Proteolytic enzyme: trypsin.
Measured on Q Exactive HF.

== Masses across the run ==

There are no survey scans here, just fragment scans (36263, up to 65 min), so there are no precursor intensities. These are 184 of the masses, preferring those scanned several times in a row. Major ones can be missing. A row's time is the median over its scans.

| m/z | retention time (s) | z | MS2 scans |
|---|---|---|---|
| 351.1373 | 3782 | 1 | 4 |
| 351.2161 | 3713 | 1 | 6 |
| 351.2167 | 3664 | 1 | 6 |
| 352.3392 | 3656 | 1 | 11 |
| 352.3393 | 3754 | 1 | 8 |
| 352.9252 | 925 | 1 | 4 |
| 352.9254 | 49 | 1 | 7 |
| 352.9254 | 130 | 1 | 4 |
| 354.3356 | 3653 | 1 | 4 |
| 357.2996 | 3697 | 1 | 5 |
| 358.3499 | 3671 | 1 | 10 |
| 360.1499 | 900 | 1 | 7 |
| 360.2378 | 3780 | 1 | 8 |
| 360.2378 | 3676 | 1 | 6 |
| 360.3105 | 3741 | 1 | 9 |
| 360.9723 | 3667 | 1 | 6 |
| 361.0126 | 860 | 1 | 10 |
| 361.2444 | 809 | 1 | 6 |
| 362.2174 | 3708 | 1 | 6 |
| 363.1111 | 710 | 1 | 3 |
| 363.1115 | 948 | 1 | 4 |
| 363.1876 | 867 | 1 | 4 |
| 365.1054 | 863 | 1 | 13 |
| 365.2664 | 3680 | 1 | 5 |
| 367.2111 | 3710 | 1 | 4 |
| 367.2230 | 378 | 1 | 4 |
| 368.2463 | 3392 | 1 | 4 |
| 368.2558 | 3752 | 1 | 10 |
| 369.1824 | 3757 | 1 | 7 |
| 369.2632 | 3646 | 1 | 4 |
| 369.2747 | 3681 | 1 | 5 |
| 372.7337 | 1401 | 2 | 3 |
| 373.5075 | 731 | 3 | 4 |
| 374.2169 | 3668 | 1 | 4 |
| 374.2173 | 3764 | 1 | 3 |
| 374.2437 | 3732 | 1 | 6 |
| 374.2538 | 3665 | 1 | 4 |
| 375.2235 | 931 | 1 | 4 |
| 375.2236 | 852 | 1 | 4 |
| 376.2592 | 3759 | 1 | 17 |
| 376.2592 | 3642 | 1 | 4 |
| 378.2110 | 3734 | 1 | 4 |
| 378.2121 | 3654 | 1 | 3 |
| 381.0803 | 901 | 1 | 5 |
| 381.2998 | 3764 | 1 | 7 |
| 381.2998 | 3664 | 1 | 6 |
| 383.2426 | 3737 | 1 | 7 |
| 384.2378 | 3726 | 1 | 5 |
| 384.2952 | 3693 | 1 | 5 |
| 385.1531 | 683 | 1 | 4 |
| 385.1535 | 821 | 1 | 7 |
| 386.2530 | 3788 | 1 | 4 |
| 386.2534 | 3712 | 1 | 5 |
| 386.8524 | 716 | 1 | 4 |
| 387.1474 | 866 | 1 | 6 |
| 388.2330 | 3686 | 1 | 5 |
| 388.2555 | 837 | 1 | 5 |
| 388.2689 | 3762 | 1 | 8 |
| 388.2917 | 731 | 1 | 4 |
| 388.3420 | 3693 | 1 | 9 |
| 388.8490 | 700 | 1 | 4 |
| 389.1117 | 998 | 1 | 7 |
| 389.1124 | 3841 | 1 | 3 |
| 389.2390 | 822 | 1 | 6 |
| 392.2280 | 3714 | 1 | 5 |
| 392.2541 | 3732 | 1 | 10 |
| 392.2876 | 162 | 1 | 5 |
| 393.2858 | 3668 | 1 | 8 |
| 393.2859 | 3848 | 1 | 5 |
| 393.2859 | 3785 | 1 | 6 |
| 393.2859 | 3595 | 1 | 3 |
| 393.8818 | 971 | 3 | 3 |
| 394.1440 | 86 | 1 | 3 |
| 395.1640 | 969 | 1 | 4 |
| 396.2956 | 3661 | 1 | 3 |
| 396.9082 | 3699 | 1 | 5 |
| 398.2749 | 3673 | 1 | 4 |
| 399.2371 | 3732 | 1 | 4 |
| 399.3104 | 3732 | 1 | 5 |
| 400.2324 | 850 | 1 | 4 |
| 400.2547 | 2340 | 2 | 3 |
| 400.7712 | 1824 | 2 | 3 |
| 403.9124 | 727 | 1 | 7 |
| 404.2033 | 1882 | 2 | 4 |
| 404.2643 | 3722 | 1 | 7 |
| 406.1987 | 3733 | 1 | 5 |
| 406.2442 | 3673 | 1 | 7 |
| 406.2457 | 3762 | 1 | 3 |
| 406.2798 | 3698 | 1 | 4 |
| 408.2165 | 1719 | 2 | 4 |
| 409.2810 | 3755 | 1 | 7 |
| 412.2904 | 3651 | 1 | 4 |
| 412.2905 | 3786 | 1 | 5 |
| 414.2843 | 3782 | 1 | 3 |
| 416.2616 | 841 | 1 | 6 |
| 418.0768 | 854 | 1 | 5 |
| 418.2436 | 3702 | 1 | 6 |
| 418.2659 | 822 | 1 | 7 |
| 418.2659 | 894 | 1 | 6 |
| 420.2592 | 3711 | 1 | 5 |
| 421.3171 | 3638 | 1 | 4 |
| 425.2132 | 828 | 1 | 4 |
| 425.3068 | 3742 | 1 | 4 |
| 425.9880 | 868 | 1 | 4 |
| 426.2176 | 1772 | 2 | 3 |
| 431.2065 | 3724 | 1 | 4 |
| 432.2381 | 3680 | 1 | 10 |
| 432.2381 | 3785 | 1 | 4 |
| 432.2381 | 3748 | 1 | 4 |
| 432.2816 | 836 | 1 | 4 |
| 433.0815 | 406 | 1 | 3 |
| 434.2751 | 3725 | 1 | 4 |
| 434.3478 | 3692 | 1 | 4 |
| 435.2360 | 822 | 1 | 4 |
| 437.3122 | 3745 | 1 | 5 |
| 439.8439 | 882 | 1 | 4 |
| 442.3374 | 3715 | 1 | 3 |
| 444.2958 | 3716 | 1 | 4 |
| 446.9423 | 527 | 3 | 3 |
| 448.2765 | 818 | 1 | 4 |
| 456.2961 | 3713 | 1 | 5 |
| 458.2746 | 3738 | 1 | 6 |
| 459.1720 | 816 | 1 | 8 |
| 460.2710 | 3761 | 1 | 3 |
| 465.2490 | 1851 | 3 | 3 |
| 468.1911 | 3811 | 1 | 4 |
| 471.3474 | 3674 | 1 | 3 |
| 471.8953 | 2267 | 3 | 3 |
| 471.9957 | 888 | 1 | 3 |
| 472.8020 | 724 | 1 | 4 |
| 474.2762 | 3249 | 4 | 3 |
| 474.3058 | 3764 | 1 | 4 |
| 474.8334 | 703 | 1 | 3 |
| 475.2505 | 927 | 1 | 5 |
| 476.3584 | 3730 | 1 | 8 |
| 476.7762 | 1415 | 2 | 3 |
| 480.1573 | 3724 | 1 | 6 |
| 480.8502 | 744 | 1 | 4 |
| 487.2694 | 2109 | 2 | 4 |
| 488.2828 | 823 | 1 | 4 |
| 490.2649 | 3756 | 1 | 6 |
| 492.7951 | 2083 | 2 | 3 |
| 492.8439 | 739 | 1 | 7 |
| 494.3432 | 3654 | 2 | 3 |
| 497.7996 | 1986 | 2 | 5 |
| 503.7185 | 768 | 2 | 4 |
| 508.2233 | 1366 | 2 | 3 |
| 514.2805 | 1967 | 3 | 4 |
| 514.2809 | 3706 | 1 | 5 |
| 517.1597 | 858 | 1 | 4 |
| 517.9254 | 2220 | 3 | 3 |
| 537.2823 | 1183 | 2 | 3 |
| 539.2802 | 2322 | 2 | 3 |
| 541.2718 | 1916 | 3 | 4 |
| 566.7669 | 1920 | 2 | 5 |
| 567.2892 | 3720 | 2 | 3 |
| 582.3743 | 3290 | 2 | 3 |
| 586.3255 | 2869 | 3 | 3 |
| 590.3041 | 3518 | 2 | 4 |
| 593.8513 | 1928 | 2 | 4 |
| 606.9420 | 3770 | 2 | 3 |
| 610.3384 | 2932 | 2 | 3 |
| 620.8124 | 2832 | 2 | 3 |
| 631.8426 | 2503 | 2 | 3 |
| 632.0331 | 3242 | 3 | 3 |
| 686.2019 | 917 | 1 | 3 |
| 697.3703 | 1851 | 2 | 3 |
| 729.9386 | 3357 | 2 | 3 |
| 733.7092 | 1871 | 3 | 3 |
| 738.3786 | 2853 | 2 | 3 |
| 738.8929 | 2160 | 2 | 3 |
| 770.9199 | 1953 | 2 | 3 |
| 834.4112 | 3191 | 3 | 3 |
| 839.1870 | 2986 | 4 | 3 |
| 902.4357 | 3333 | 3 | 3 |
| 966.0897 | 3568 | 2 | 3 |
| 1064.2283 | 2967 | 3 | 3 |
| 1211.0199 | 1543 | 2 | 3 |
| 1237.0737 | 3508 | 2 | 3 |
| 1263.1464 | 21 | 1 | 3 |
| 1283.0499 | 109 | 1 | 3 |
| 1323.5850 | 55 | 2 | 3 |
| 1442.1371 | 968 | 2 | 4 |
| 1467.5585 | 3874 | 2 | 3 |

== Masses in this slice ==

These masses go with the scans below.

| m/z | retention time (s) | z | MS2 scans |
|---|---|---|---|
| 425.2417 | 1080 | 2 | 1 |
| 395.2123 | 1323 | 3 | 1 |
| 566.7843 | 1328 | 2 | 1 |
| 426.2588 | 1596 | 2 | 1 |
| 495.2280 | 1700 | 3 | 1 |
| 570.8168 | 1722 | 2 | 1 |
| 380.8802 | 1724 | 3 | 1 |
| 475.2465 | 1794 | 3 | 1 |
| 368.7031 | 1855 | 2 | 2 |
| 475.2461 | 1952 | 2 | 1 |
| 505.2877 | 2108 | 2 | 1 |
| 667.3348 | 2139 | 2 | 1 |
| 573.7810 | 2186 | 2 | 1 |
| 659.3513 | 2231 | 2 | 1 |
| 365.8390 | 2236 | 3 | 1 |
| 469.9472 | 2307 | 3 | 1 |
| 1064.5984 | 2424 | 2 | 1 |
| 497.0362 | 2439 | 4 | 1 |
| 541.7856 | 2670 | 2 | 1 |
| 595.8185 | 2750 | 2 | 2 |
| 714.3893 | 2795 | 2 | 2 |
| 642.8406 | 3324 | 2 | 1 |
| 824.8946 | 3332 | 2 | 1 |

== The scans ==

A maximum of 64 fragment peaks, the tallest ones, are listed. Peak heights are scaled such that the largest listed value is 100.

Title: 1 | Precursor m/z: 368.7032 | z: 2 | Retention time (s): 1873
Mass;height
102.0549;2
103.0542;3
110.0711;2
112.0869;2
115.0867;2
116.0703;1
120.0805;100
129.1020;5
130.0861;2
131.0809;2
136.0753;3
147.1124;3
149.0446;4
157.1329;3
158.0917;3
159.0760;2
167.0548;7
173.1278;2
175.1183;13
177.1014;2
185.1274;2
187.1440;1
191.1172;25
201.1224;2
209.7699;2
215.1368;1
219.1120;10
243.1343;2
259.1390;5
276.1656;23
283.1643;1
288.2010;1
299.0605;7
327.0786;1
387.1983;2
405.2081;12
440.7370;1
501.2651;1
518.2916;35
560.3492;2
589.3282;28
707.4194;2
Interpretation: FADKAGK 70%
Peaks accounted for:
imm(F): 120.0805
y1-H2O: 129.1020
y1-NH3: 130.0861
y1: 147.1124
a2: 191.1172
b2: 219.1120
y5-NH3: 501.2651
y5: 518.2916
y6: 589.3282

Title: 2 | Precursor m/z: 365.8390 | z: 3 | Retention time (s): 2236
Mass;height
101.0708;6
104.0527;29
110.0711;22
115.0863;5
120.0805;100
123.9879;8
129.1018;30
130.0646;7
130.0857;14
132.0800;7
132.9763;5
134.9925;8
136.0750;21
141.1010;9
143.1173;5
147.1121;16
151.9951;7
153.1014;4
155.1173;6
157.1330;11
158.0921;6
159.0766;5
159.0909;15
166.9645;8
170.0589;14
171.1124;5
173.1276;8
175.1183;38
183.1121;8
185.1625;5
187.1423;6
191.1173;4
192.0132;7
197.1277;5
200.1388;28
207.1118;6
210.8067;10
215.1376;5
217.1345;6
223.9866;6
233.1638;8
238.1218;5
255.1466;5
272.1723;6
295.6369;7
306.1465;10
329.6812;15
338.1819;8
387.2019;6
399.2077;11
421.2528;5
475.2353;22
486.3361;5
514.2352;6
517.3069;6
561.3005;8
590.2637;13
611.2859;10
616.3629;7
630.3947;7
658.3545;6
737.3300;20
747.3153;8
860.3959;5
Interpretation: MNIFDHYR 99%
Peaks accounted for:
imm(M): 104.0527
imm(H): 110.0711
imm(F): 120.0805
imm(Y): 136.0750
y1-NH3: 158.0921
y1: 175.1183
y3²⁺: 238.1218
y4²⁺: 295.6369
y2: 338.1819
y3: 475.2353
y4: 590.2637
y5: 737.3300

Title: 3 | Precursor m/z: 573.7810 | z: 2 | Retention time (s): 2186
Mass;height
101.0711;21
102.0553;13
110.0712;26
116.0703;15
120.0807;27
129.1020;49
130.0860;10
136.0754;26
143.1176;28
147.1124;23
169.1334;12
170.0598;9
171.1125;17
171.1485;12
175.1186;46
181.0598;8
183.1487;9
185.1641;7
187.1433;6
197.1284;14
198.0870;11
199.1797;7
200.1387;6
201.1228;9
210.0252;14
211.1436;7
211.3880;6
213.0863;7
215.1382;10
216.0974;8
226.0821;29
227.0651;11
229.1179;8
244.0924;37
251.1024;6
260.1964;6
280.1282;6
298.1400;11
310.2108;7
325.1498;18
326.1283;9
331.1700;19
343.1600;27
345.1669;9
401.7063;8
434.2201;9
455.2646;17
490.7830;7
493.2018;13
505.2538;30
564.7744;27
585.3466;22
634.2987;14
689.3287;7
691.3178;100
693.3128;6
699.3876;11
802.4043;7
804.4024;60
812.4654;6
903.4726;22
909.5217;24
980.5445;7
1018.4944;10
Interpretation: no peptide assigned

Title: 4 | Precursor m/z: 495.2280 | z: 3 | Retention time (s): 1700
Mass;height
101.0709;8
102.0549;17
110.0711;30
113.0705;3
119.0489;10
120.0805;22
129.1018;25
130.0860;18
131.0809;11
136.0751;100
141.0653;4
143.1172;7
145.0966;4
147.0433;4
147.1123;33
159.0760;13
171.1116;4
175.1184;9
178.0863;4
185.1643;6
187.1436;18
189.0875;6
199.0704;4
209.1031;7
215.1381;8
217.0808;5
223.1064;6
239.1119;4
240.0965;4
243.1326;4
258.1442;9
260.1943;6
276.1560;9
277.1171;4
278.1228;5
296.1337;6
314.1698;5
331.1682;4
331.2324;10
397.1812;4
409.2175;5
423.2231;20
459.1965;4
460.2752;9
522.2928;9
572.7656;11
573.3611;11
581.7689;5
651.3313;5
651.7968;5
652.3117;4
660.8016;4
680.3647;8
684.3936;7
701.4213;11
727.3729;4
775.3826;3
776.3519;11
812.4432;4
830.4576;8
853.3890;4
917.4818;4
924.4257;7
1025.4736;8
Interpretation: YSAHTASDEVFEK 99%
Peaks accounted for:
imm(E): 102.0549
imm(H): 110.0711
imm(F): 120.0805
y1-H2O: 129.1018
y1-NH3: 130.0860
int(SA-CO): 131.0809
imm(Y): 136.0751
int(SA-H2O): 141.0653
y1: 147.1123
int(SA): 159.0760
int(AH): 209.1031
a2: 223.1064
int(HT): 239.1119
y2-H2O: 258.1442
y2: 276.1560
int(FE): 277.1171
int(SAH-H2O): 278.1228
int(SAH): 296.1337
int(SAHT): 397.1812
y3: 423.2231
b4: 459.1965
y4: 522.2928
y10-H2O²⁺: 572.7656
y10²⁺: 581.7689
y5: 651.3313
y12-H2O²⁺: 651.7968
y12²⁺: 660.8016
y7: 853.3890
y8: 924.4257
y9: 1025.4736

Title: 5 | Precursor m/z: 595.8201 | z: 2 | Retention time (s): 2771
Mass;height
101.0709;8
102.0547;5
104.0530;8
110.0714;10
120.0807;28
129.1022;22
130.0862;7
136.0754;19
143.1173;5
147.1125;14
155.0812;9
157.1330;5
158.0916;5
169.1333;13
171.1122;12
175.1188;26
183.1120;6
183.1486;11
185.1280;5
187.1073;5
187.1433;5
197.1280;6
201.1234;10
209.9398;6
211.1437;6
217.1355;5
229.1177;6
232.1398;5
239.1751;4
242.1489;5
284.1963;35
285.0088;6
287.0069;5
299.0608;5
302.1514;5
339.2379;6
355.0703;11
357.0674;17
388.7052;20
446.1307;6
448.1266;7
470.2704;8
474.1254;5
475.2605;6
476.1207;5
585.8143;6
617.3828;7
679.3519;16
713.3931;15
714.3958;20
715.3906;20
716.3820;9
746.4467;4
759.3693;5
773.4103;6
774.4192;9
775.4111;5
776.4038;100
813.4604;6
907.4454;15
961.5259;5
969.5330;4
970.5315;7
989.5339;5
Interpretation: LGIMPGFGGSVR 99%
Peaks accounted for:
imm(M): 104.0530
imm(F): 120.0807
a2: 143.1173
int(PG): 155.0812
y1-NH3: 158.0916
b2: 171.1122
y1: 175.1188
int(SV): 187.1073
b3: 284.1963
int(GIM): 302.1514
y8²⁺: 388.7052
y5: 475.2605
y7: 679.3519
b7: 716.3820
y8: 776.4038
y9: 907.4454

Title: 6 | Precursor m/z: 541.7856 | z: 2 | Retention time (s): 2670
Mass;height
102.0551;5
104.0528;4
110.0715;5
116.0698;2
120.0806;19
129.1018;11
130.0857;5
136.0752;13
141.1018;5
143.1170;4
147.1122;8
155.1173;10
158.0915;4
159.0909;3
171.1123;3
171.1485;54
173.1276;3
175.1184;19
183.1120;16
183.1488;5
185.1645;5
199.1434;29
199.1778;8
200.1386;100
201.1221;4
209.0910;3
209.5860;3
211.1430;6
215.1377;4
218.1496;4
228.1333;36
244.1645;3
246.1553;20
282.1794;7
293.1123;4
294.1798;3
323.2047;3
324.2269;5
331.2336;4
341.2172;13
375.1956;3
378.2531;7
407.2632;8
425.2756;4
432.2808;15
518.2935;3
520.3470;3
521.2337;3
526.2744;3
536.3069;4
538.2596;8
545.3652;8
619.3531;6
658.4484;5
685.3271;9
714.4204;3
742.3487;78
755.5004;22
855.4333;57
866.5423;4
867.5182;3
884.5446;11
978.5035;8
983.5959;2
Interpretation: NLIGFYEAR 99%
Peaks accounted for:
imm(E): 102.0551
imm(F): 120.0806
imm(Y): 136.0752
int(IG-CO): 143.1170
y1-NH3: 158.0915
int(IG): 171.1123
y1: 175.1184
a2: 200.1386
b2: 228.1333
y2: 246.1553
int(YE): 293.1123
b3-H2O: 323.2047
b3: 341.2172
y3: 375.1956
y4-NH3: 521.2337
y4: 538.2596
y5: 685.3271
y6: 742.3487
y7: 855.4333
Probably co-isolated: VVEPLITLAK, charge 2, m/z 541.84; its peaks: y1 147.1122, b2 199.1434, y2 218.1496, y3 331.2336, y4 432.2808, y5 545.3652, y6 658.4484, y7 755.5004, y8 884.5446

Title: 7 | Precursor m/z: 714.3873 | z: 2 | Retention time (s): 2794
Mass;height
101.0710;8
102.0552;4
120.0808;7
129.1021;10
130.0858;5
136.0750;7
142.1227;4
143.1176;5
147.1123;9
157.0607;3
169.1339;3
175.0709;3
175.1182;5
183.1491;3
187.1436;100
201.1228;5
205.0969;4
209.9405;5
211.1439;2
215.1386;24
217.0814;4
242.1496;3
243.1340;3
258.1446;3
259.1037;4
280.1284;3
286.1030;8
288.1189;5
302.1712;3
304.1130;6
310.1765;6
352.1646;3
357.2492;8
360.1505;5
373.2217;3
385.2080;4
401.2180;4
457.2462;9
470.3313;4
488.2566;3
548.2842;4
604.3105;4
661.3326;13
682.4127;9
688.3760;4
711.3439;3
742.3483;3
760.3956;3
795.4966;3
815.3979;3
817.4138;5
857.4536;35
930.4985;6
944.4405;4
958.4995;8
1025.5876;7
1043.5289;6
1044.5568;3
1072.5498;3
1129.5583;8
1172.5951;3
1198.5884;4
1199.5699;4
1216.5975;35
Interpretation: SSEVTELPDLPLK 90%
Peaks accounted for:
imm(E): 102.0552
y1-H2O: 129.1021
y1-NH3: 130.0858
y1: 147.1123
b2-H2O: 157.0607
b2: 175.0709
b3-H2O: 286.1030
b3: 304.1130
y3: 357.2492
y4: 470.3313
y6: 682.4127
y7: 795.4966
y9: 1025.5876

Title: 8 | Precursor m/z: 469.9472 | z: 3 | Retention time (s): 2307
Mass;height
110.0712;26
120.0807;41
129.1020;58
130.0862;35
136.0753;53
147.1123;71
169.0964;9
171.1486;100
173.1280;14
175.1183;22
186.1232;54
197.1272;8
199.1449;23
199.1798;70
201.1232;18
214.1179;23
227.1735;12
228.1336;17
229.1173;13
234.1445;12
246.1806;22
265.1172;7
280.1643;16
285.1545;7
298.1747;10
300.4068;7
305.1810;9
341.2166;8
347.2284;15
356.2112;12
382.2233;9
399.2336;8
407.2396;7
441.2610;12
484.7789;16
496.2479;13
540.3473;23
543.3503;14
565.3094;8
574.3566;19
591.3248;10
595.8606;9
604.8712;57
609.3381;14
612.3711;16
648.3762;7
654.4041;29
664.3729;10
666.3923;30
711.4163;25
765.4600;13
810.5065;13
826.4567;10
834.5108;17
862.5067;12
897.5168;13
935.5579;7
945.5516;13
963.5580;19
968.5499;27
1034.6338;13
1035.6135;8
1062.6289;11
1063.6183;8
Interpretation: IINVASVHGLVASK 99%
Peaks accounted for:
imm(H): 110.0712
y1-H2O: 129.1020
y1-NH3: 130.0862
y1: 147.1123
a2: 199.1798
b2: 227.1735
y2: 234.1445
int(NVA): 285.1545
y3: 305.1810
b3: 341.2166
y7²⁺: 356.2112
int(VHGL): 407.2396
y10²⁺: 484.7789
y6: 574.3566
y12²⁺: 591.3248
y7: 711.4163
y9: 897.5168
y10: 968.5499

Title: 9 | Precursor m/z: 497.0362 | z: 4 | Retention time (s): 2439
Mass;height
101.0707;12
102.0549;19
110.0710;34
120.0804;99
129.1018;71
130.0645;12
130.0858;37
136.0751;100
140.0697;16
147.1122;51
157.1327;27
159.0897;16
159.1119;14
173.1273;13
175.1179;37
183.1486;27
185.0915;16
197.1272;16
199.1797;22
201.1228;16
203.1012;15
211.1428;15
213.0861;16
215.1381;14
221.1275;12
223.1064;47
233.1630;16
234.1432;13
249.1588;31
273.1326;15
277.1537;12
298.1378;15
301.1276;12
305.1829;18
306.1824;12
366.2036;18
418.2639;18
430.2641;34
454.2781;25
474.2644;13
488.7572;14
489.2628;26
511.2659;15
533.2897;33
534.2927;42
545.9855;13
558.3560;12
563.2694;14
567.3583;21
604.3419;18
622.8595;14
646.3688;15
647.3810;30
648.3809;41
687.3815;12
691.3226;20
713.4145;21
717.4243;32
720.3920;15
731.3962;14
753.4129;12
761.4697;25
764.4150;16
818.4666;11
Interpretation: VSYPIYHIQNIVKPVSK 90%
Peaks accounted for:
imm(Q): 101.0707
imm(H): 110.0710
y1-H2O: 129.1018
y1-NH3: 130.0858
imm(Y): 136.0751
y1: 147.1122
a2: 159.1119
y2: 234.1432
y4: 430.2641
int(PIYH): 511.2659
y14³⁺: 545.9855
y5: 558.3560
y12²⁺: 713.4145
y14²⁺: 818.4666

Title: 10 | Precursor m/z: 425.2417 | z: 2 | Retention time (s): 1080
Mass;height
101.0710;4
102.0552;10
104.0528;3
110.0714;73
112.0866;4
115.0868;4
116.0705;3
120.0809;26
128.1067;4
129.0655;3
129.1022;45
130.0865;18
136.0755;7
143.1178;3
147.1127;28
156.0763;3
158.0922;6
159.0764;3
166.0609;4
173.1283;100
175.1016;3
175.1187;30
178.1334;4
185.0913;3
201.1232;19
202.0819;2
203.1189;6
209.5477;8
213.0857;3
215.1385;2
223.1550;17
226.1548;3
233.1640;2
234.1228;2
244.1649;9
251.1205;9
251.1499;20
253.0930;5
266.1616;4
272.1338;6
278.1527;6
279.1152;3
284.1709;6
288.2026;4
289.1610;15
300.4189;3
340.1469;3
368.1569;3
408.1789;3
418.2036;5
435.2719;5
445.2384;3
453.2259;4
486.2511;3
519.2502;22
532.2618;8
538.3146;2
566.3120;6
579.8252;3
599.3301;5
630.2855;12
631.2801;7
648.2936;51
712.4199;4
Interpretation: HLIAMHK 99%
Peaks accounted for:
imm(M): 104.0528
imm(H): 110.0714
y1-H2O: 129.1022
y1-NH3: 130.0865
y1: 147.1127
a2: 223.1550
b2: 251.1499
y2-H2O: 266.1616
y2: 284.1709
b4: 435.2719
int(IAMH): 453.2259
y4: 486.2511
a5: 538.3146
b5: 566.3120
y5: 599.3301
y6: 712.4199

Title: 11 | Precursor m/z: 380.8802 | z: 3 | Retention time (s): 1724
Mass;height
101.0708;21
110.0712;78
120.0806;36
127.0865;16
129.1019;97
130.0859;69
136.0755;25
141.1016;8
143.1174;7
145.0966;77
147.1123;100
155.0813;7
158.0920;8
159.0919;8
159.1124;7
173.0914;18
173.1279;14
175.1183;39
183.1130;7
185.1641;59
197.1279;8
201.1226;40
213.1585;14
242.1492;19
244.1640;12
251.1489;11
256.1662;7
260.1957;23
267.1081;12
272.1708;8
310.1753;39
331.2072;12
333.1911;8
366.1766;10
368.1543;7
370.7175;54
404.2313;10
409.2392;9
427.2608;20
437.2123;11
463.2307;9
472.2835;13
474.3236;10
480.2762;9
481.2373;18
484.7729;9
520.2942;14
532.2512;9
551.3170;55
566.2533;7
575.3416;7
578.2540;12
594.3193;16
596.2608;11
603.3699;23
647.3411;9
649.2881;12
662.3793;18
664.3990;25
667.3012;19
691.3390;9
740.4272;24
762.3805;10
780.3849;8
Interpretation: TADIHETIIK 99%
Peaks accounted for:
imm(H): 110.0712
y1-H2O: 129.1019
y1-NH3: 130.0859
a2: 145.0966
y1: 147.1123
b2-H2O: 155.0813
b2: 173.0914
int(IH): 251.1489
y2: 260.1957
int(HE): 267.1081
int(DIH): 366.1766
int(HET): 368.1543
y6²⁺: 370.7175
y7²⁺: 427.2608
int(ADIH): 437.2123
y4: 474.3236
int(IHET): 481.2373
y8²⁺: 484.7729
y9²⁺: 520.2942
y5: 603.3699
b6-H2O: 649.2881
b6: 667.3012
y6: 740.4272

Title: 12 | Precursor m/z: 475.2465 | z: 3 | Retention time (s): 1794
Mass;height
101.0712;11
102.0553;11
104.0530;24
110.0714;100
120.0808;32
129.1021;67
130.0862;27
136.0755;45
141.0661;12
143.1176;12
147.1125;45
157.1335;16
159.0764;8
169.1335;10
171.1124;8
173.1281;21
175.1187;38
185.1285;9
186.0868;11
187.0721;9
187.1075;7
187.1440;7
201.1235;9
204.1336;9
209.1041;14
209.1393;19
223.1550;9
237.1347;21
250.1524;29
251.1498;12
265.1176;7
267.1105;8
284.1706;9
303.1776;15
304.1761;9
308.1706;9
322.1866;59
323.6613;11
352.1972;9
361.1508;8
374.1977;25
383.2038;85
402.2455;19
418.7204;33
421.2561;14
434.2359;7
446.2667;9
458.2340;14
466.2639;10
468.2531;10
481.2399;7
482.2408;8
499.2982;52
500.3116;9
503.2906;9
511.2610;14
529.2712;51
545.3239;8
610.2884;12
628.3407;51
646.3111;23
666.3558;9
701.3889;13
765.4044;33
Interpretation: TLHEELSDPVQR 99%
Peaks accounted for:
imm(Q): 101.0712
imm(E): 102.0553
imm(H): 110.0714
y1: 175.1187
a2: 187.1440
y4²⁺: 250.1524
y2: 303.1776
b3: 352.1972
y3: 402.2455
b4: 481.2399
y4: 499.2982
b5: 610.2884

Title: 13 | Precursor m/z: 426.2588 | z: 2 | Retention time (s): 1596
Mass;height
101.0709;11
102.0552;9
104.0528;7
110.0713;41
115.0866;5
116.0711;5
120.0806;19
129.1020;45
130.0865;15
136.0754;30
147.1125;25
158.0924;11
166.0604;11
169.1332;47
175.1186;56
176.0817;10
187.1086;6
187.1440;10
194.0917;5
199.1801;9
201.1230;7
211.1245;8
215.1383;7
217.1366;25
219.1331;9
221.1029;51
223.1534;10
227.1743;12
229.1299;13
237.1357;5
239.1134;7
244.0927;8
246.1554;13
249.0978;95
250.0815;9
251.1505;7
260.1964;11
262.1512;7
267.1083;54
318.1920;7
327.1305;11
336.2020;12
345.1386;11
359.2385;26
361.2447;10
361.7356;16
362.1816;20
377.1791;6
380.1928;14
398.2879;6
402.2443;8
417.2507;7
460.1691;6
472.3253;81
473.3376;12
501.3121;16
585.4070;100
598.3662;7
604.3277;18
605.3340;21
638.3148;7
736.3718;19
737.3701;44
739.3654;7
Interpretation: EHLAILR 25%; or EHLALLR 25%
Peaks accounted for, assuming the first:
a1: 102.0552
imm(H): 110.0713
y1-NH3: 158.0924
y1: 175.1186
int(IL-CO): 199.1801
int(HL-CO): 223.1534
int(IL): 227.1743
a2: 239.1134
b2-H2O: 249.0978
int(HL): 251.1505
b2: 267.1083
y6²⁺: 361.7356
b3-H2O: 362.1816
b3: 380.1928
p-H2O²⁺: 417.2507
y4: 472.3253
y5: 585.4070

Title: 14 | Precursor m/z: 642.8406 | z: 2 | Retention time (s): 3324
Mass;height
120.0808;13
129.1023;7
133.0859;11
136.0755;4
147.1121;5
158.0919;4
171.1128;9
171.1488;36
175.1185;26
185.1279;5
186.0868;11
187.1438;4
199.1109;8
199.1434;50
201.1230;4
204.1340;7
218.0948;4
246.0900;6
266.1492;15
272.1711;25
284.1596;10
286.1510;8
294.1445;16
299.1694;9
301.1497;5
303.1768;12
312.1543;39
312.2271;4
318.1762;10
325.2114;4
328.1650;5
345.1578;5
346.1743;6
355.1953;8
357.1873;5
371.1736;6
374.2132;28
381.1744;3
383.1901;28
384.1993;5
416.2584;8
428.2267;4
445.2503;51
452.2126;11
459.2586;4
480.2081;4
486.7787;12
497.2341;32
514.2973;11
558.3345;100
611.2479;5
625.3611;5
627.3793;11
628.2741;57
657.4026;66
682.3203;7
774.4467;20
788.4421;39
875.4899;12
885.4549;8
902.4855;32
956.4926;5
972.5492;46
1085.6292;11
Interpretation: (-17.03)-QSLANMVLAAQR 99%
Peaks accounted for:
y1-NH3: 158.0919
y1: 175.1185
int(LA): 185.1279
int(AN): 186.0868
int(SL): 201.1230
int(NM-CO): 218.0948
int(NM): 246.0900
a3: 284.1596
y2-NH3: 286.1510
b3-H2O: 294.1445
int(LAN): 299.1694
y2: 303.1768
b3: 312.1543
int(NMV): 345.1578
a4: 355.1953
y3-NH3: 357.1873
y3: 374.2132
b4: 383.1901
y4-NH3: 428.2267
y4: 445.2503
b5-NH3: 480.2081
b5: 497.2341
y5: 558.3345
b6-NH3: 611.2479
b6: 628.2741
y6: 657.4026
y7: 788.4421
y8-NH3: 885.4549
y8: 902.4855
y9-NH3: 956.4926
Probably co-isolated: VVLPTFILEPR, charge 2, m/z 642.39; its peaks: b2 199.1434, y2 272.1711, b3 312.2271, y4 514.2973, y5 627.3793, y6 774.4467, y7 875.4899, y8 972.5492, y9 1085.6292

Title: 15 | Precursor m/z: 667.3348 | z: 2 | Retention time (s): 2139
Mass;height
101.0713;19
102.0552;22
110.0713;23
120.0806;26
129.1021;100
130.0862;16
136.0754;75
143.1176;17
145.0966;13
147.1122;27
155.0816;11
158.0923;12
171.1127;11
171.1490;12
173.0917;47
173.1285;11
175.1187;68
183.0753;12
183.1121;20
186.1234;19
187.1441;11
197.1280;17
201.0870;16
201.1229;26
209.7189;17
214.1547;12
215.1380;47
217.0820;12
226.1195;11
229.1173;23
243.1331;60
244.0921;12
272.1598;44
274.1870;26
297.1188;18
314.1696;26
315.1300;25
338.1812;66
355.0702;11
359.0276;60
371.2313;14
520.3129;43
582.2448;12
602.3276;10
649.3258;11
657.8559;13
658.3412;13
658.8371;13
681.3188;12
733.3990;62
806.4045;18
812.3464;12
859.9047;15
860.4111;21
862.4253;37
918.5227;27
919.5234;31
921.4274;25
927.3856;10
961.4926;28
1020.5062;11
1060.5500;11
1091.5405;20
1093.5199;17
Interpretation: no peptide assigned

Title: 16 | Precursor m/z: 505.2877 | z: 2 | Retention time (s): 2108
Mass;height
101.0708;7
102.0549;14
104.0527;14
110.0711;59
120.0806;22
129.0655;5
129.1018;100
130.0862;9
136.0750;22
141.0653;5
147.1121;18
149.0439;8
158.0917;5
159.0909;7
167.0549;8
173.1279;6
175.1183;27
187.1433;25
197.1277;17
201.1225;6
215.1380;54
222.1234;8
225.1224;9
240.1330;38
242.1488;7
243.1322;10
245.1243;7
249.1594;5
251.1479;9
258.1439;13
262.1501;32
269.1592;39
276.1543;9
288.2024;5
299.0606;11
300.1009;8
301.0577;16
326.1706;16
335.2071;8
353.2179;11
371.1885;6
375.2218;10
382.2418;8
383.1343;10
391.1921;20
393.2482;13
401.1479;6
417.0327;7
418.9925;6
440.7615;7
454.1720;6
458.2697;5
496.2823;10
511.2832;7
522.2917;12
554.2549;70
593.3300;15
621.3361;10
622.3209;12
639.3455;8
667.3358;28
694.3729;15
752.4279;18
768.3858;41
Interpretation: EKLQELHI 99%
Peaks accounted for:
imm(Q): 101.0708
a1: 102.0549
imm(H): 110.0711
b2-H2O: 240.1330
y2-H2O: 251.1479
b2: 258.1439
y2: 269.1592
b3-H2O: 353.2179
int(LQE): 371.1885
y3: 382.2418
y7²⁺: 440.7615
p-H2O²⁺: 496.2823
y4: 511.2832
y5-H2O: 621.3361
y5-NH3: 622.3209
y5: 639.3455
y6: 752.4279
Probably co-isolated: ELTLYESR, charge 2, m/z 505.76; its peaks: y1 175.1183, b2 243.1322, y2 262.1501, y3 391.1921, y4 554.2549, y5 667.3358, y6 768.3858

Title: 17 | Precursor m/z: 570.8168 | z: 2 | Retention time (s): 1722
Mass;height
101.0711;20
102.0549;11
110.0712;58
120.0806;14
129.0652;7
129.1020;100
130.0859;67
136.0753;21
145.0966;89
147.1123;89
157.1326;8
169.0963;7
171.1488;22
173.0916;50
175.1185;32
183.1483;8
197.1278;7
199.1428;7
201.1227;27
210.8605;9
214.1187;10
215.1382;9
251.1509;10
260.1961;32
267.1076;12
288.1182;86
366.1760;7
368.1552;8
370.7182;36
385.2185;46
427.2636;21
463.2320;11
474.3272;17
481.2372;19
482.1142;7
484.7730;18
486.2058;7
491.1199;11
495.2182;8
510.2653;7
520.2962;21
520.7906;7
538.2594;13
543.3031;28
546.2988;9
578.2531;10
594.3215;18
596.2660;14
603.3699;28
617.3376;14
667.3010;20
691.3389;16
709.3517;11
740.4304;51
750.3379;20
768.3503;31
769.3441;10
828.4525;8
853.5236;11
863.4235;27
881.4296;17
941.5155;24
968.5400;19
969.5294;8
The same neutral mass as scan 11, at another charge and at about the same time. Recurring here: that scan's y2, y4, y5, y6, y6²⁺, y7²⁺, y8²⁺ and y9²⁺.
Interpretation: TADIHETIIK 99%
Peaks accounted for:
imm(E): 102.0549
imm(H): 110.0712
y1-H2O: 129.1020
y1-NH3: 130.0859
a2: 145.0966
y1: 147.1123
b2: 173.0916
int(TI-H2O): 197.1278
int(TI): 215.1382
int(IH): 251.1509
y2: 260.1961
int(HE): 267.1076
b3: 288.1182
int(DIH): 366.1760
int(HET): 368.1552
y6²⁺: 370.7182
y7²⁺: 427.2636
y4: 474.3272
int(IHET): 481.2372
y8²⁺: 484.7730
int(DIHE): 495.2182
a5: 510.2653
y9²⁺: 520.2962
b5: 538.2594
y5: 603.3699
b6: 667.3010
y6: 740.4304
b7-H2O: 750.3379
b7: 768.3503
b8-H2O: 863.4235
b8: 881.4296
y8: 968.5400

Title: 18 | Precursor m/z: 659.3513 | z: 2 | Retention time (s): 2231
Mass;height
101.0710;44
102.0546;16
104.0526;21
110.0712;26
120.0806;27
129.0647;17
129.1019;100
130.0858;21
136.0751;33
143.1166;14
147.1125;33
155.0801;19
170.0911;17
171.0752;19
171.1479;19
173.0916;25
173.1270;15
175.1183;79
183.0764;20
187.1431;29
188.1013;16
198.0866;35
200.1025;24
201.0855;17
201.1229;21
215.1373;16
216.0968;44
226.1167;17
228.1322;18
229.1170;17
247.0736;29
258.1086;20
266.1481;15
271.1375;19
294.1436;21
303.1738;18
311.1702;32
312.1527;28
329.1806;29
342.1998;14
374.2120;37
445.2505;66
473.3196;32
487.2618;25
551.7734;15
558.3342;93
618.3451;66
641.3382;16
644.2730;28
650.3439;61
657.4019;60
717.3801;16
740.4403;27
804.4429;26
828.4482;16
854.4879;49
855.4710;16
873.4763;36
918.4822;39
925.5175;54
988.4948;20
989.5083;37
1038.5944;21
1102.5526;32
Compared with scan 14, the neutral mass is about 33.02 Da heavier. Recurring here: scan 14's y1, y2, y3, y4, y5 and y6.
Interpretation: QSLANM(+15.99)VLAAQR 99%
Peaks accounted for:
a1: 101.0710
imm(M): 104.0526
int(SL-CO): 173.1270
y1: 175.1183
a2: 188.1013
b2-H2O: 198.0866
int(AQ): 200.1025
int(SL): 201.1229
b2: 216.0968
int(AAQ): 271.1375
y2: 303.1738
b3-H2O: 311.1702
b3-NH3: 312.1527
b3: 329.1806
y3: 374.2120
y4: 445.2505
y5: 558.3342
b6-NH3: 644.2730
p-H2O²⁺: 650.3439
y6: 657.4019
y7-CH4SO: 740.4403
y7: 804.4429
y8: 918.4822
y9-CH4SO: 925.5175
y9: 989.5083
y10-CH4SO: 1038.5944

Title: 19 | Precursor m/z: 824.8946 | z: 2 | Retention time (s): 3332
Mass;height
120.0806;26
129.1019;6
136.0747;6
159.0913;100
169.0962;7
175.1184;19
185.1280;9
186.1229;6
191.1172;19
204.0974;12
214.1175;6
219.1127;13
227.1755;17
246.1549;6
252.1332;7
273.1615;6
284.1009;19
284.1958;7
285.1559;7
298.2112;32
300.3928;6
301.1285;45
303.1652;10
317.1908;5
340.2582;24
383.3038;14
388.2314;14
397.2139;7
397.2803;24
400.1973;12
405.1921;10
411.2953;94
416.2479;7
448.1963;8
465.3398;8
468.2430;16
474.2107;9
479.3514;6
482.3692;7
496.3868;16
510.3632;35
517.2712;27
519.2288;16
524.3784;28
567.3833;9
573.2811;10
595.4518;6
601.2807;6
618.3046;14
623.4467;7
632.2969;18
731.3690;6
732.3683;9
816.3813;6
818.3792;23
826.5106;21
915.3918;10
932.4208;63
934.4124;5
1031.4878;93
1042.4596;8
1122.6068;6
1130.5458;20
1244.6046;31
Interpretation: AFWNVVNWDEAAAR 99%
Peaks accounted for:
imm(F): 120.0806
imm(W): 159.0913
y1: 175.1184
int(NV-CO): 186.1229
a2: 191.1172
int(NV): 214.1175
b2: 219.1127
y2: 246.1549
int(WN): 301.1285
y3: 317.1908
y4: 388.2314
int(WNV): 400.1973
b3: 405.1921
int(FWN): 448.1963
y5: 517.2712
b4: 519.2288
b5-NH3: 601.2807
b5: 618.3046
y6: 632.2969
p-NH3²⁺: 816.3813
y7: 818.3792
y8-NH3: 915.3918
y8: 932.4208
y9: 1031.4878
y10: 1130.5458
y11: 1244.6046

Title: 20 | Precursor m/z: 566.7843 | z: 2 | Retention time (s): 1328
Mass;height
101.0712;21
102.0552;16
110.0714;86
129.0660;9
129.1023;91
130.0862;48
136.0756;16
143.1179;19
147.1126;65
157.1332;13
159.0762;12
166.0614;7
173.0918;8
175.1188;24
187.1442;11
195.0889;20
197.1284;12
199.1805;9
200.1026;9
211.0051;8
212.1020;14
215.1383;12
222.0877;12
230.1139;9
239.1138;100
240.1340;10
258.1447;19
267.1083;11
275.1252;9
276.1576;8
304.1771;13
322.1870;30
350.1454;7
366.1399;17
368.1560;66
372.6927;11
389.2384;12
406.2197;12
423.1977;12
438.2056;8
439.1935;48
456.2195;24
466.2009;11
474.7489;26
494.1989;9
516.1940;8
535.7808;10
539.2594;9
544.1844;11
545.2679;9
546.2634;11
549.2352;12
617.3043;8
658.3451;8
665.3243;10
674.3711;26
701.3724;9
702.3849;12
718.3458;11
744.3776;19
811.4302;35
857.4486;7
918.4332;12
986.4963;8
Interpretation: LTAETAADANR 90%
Peaks accounted for:
imm(E): 102.0552
y1: 175.1188
a2: 187.1442
b2-H2O: 197.1284
b2: 215.1383
y5: 546.2634
y6: 617.3043
b7: 658.3451
y7: 718.3458
y9: 918.4332
Probably co-isolated: ALHHGIDLEK, charge 2, m/z 566.81; its peaks: y1 147.1126, y2 276.1576, b3 322.1870, y3 389.2384, y6 674.3711, b7 744.3776, y7 811.4302

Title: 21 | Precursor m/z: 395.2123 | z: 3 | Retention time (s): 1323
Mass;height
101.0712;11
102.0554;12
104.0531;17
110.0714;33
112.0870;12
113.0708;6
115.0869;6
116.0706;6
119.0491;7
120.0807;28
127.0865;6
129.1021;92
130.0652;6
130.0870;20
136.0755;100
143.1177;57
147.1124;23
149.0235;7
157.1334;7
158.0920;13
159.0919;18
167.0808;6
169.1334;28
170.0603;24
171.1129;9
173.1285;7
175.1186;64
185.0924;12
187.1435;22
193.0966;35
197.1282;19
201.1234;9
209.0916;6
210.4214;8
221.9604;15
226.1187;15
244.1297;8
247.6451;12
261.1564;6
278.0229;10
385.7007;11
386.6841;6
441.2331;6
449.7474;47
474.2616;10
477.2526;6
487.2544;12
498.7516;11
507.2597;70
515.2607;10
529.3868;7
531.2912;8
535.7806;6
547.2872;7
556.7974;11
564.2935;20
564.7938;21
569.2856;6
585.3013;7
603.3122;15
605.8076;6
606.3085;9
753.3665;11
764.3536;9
Interpretation: AVDKFEYRR 99%
Peaks accounted for:
imm(E): 102.0554
imm(R-NH3): 112.0870
imm(F): 120.0807
imm(Y): 136.0755
a2: 143.1177
y1-NH3: 158.0920
b2: 171.1129
y1: 175.1186
int(DK): 244.1297
y3²⁺: 247.6451
y5²⁺: 385.7007
y6-NH3²⁺: 441.2331
y6²⁺: 449.7474
y3-NH3: 477.2526
y7-NH3²⁺: 498.7516
y7²⁺: 507.2597
y8²⁺: 556.7974
y5-NH3: 753.3665

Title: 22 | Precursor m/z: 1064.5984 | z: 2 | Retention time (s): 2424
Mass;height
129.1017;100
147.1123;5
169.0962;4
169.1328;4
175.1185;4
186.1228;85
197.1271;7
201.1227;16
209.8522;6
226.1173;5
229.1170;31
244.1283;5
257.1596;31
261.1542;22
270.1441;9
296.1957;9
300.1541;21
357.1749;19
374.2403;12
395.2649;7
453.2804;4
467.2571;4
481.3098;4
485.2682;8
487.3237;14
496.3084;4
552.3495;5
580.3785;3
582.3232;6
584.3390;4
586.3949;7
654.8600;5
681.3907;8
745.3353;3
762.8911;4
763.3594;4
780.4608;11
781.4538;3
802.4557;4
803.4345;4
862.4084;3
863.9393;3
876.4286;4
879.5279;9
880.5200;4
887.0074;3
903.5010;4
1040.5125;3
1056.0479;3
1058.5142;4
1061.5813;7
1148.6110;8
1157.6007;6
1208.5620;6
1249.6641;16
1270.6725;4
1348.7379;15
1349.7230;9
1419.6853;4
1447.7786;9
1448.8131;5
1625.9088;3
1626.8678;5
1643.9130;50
Interpretation: DLAGKPVVVTSGTTSEVLLNK 99%
Peaks accounted for:
y1-H2O: 129.1017
y1: 147.1123
int(PV-CO): 169.1328
int(GK): 186.1228
int(PV): 197.1271
a2: 201.1227
b2: 229.1170
y2-NH3: 244.1283
int(AGK): 257.1596
y2: 261.1542
int(PVV): 296.1957
b3: 300.1541
b4: 357.1749
y3: 374.2403
int(PVVV): 395.2649
b5-H2O: 467.2571
b5: 485.2682
y4: 487.3237
int(PVVVT): 496.3084
b6: 582.3232
y5: 586.3949
b14-H2O²⁺: 654.8600
b7: 681.3907
b16-H2O²⁺: 762.8911
b8: 780.4608
y7: 802.4557
b9: 879.5279
y8: 903.5010
y10: 1061.5813
y11: 1148.6110
y12: 1249.6641
y13: 1348.7379
y14: 1447.7786
y16-H2O: 1625.9088
y16-NH3: 1626.8678
y16: 1643.9130

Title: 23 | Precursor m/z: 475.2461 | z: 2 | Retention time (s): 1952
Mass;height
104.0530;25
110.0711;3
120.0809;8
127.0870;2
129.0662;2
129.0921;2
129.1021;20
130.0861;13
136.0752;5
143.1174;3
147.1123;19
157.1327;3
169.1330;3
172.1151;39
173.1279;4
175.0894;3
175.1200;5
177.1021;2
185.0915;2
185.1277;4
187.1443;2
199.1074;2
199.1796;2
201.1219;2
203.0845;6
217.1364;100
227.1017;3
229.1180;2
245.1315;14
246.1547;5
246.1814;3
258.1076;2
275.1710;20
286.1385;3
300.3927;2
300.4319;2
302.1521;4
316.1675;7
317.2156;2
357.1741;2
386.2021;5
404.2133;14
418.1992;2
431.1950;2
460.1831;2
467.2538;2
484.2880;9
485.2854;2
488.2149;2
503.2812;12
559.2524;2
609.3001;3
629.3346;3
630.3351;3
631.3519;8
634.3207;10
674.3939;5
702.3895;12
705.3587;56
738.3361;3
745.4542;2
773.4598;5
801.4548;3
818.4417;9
Interpretation: MIAMVEGAK 99%
Peaks accounted for:
imm(M): 104.0530
int(GA): 129.0662
y1-H2O: 129.1021
y1-NH3: 130.0861
y1: 147.1123
int(IA-CO): 157.1327
int(AM-CO): 175.0894
int(IA): 185.1277
y2-NH3: 201.1219
int(AM): 203.0845
a2: 217.1364
int(VE): 229.1180
b2: 245.1315
int(EGA): 258.1076
y3: 275.1710
int(VEG): 286.1385
int(AMV): 302.1521
b3: 316.1675
int(VEGA): 357.1741
y4-H2O: 386.2021
y4: 404.2133
int(AMVE): 431.1950
y5: 503.2812
y6: 634.3207
y7: 705.3587
y8: 818.4417

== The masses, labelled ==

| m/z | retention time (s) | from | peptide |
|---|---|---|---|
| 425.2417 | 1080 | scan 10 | HLIAMHK |
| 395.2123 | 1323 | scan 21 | AVDKFEYRR |
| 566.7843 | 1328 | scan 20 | LTAETAADANR |
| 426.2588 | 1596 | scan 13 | EHLAILR (only a guess) |
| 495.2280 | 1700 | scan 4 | YSAHTASDEVFEK |
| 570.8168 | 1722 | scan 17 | TADIHETIIK |
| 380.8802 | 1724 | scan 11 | TADIHETIIK |
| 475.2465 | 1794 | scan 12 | TLHEELSDPVQR |
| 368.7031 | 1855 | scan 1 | FADKAGK (uncertain) |
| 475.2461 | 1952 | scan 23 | MIAMVEGAK |
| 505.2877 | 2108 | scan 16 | EKLQELHI |
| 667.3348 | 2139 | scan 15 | no label |
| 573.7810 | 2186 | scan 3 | no label |
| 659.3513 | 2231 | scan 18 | QSLANM(+15.99)VLAAQR |
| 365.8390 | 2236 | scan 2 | MNIFDHYR |
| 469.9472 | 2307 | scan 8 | IINVASVHGLVASK |
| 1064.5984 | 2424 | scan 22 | DLAGKPVVVTSGTTSEVLLNK |
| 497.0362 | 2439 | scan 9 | VSYPIYHIQNIVKPVSK |
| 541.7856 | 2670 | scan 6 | NLIGFYEAR |
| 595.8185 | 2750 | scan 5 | LGIMPGFGGSVR |
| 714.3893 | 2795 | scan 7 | SSEVTELPDLPLK |
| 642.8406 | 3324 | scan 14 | (-17.03)-QSLANMVLAAQR |
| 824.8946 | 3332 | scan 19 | AFWNVVNWDEAAAR |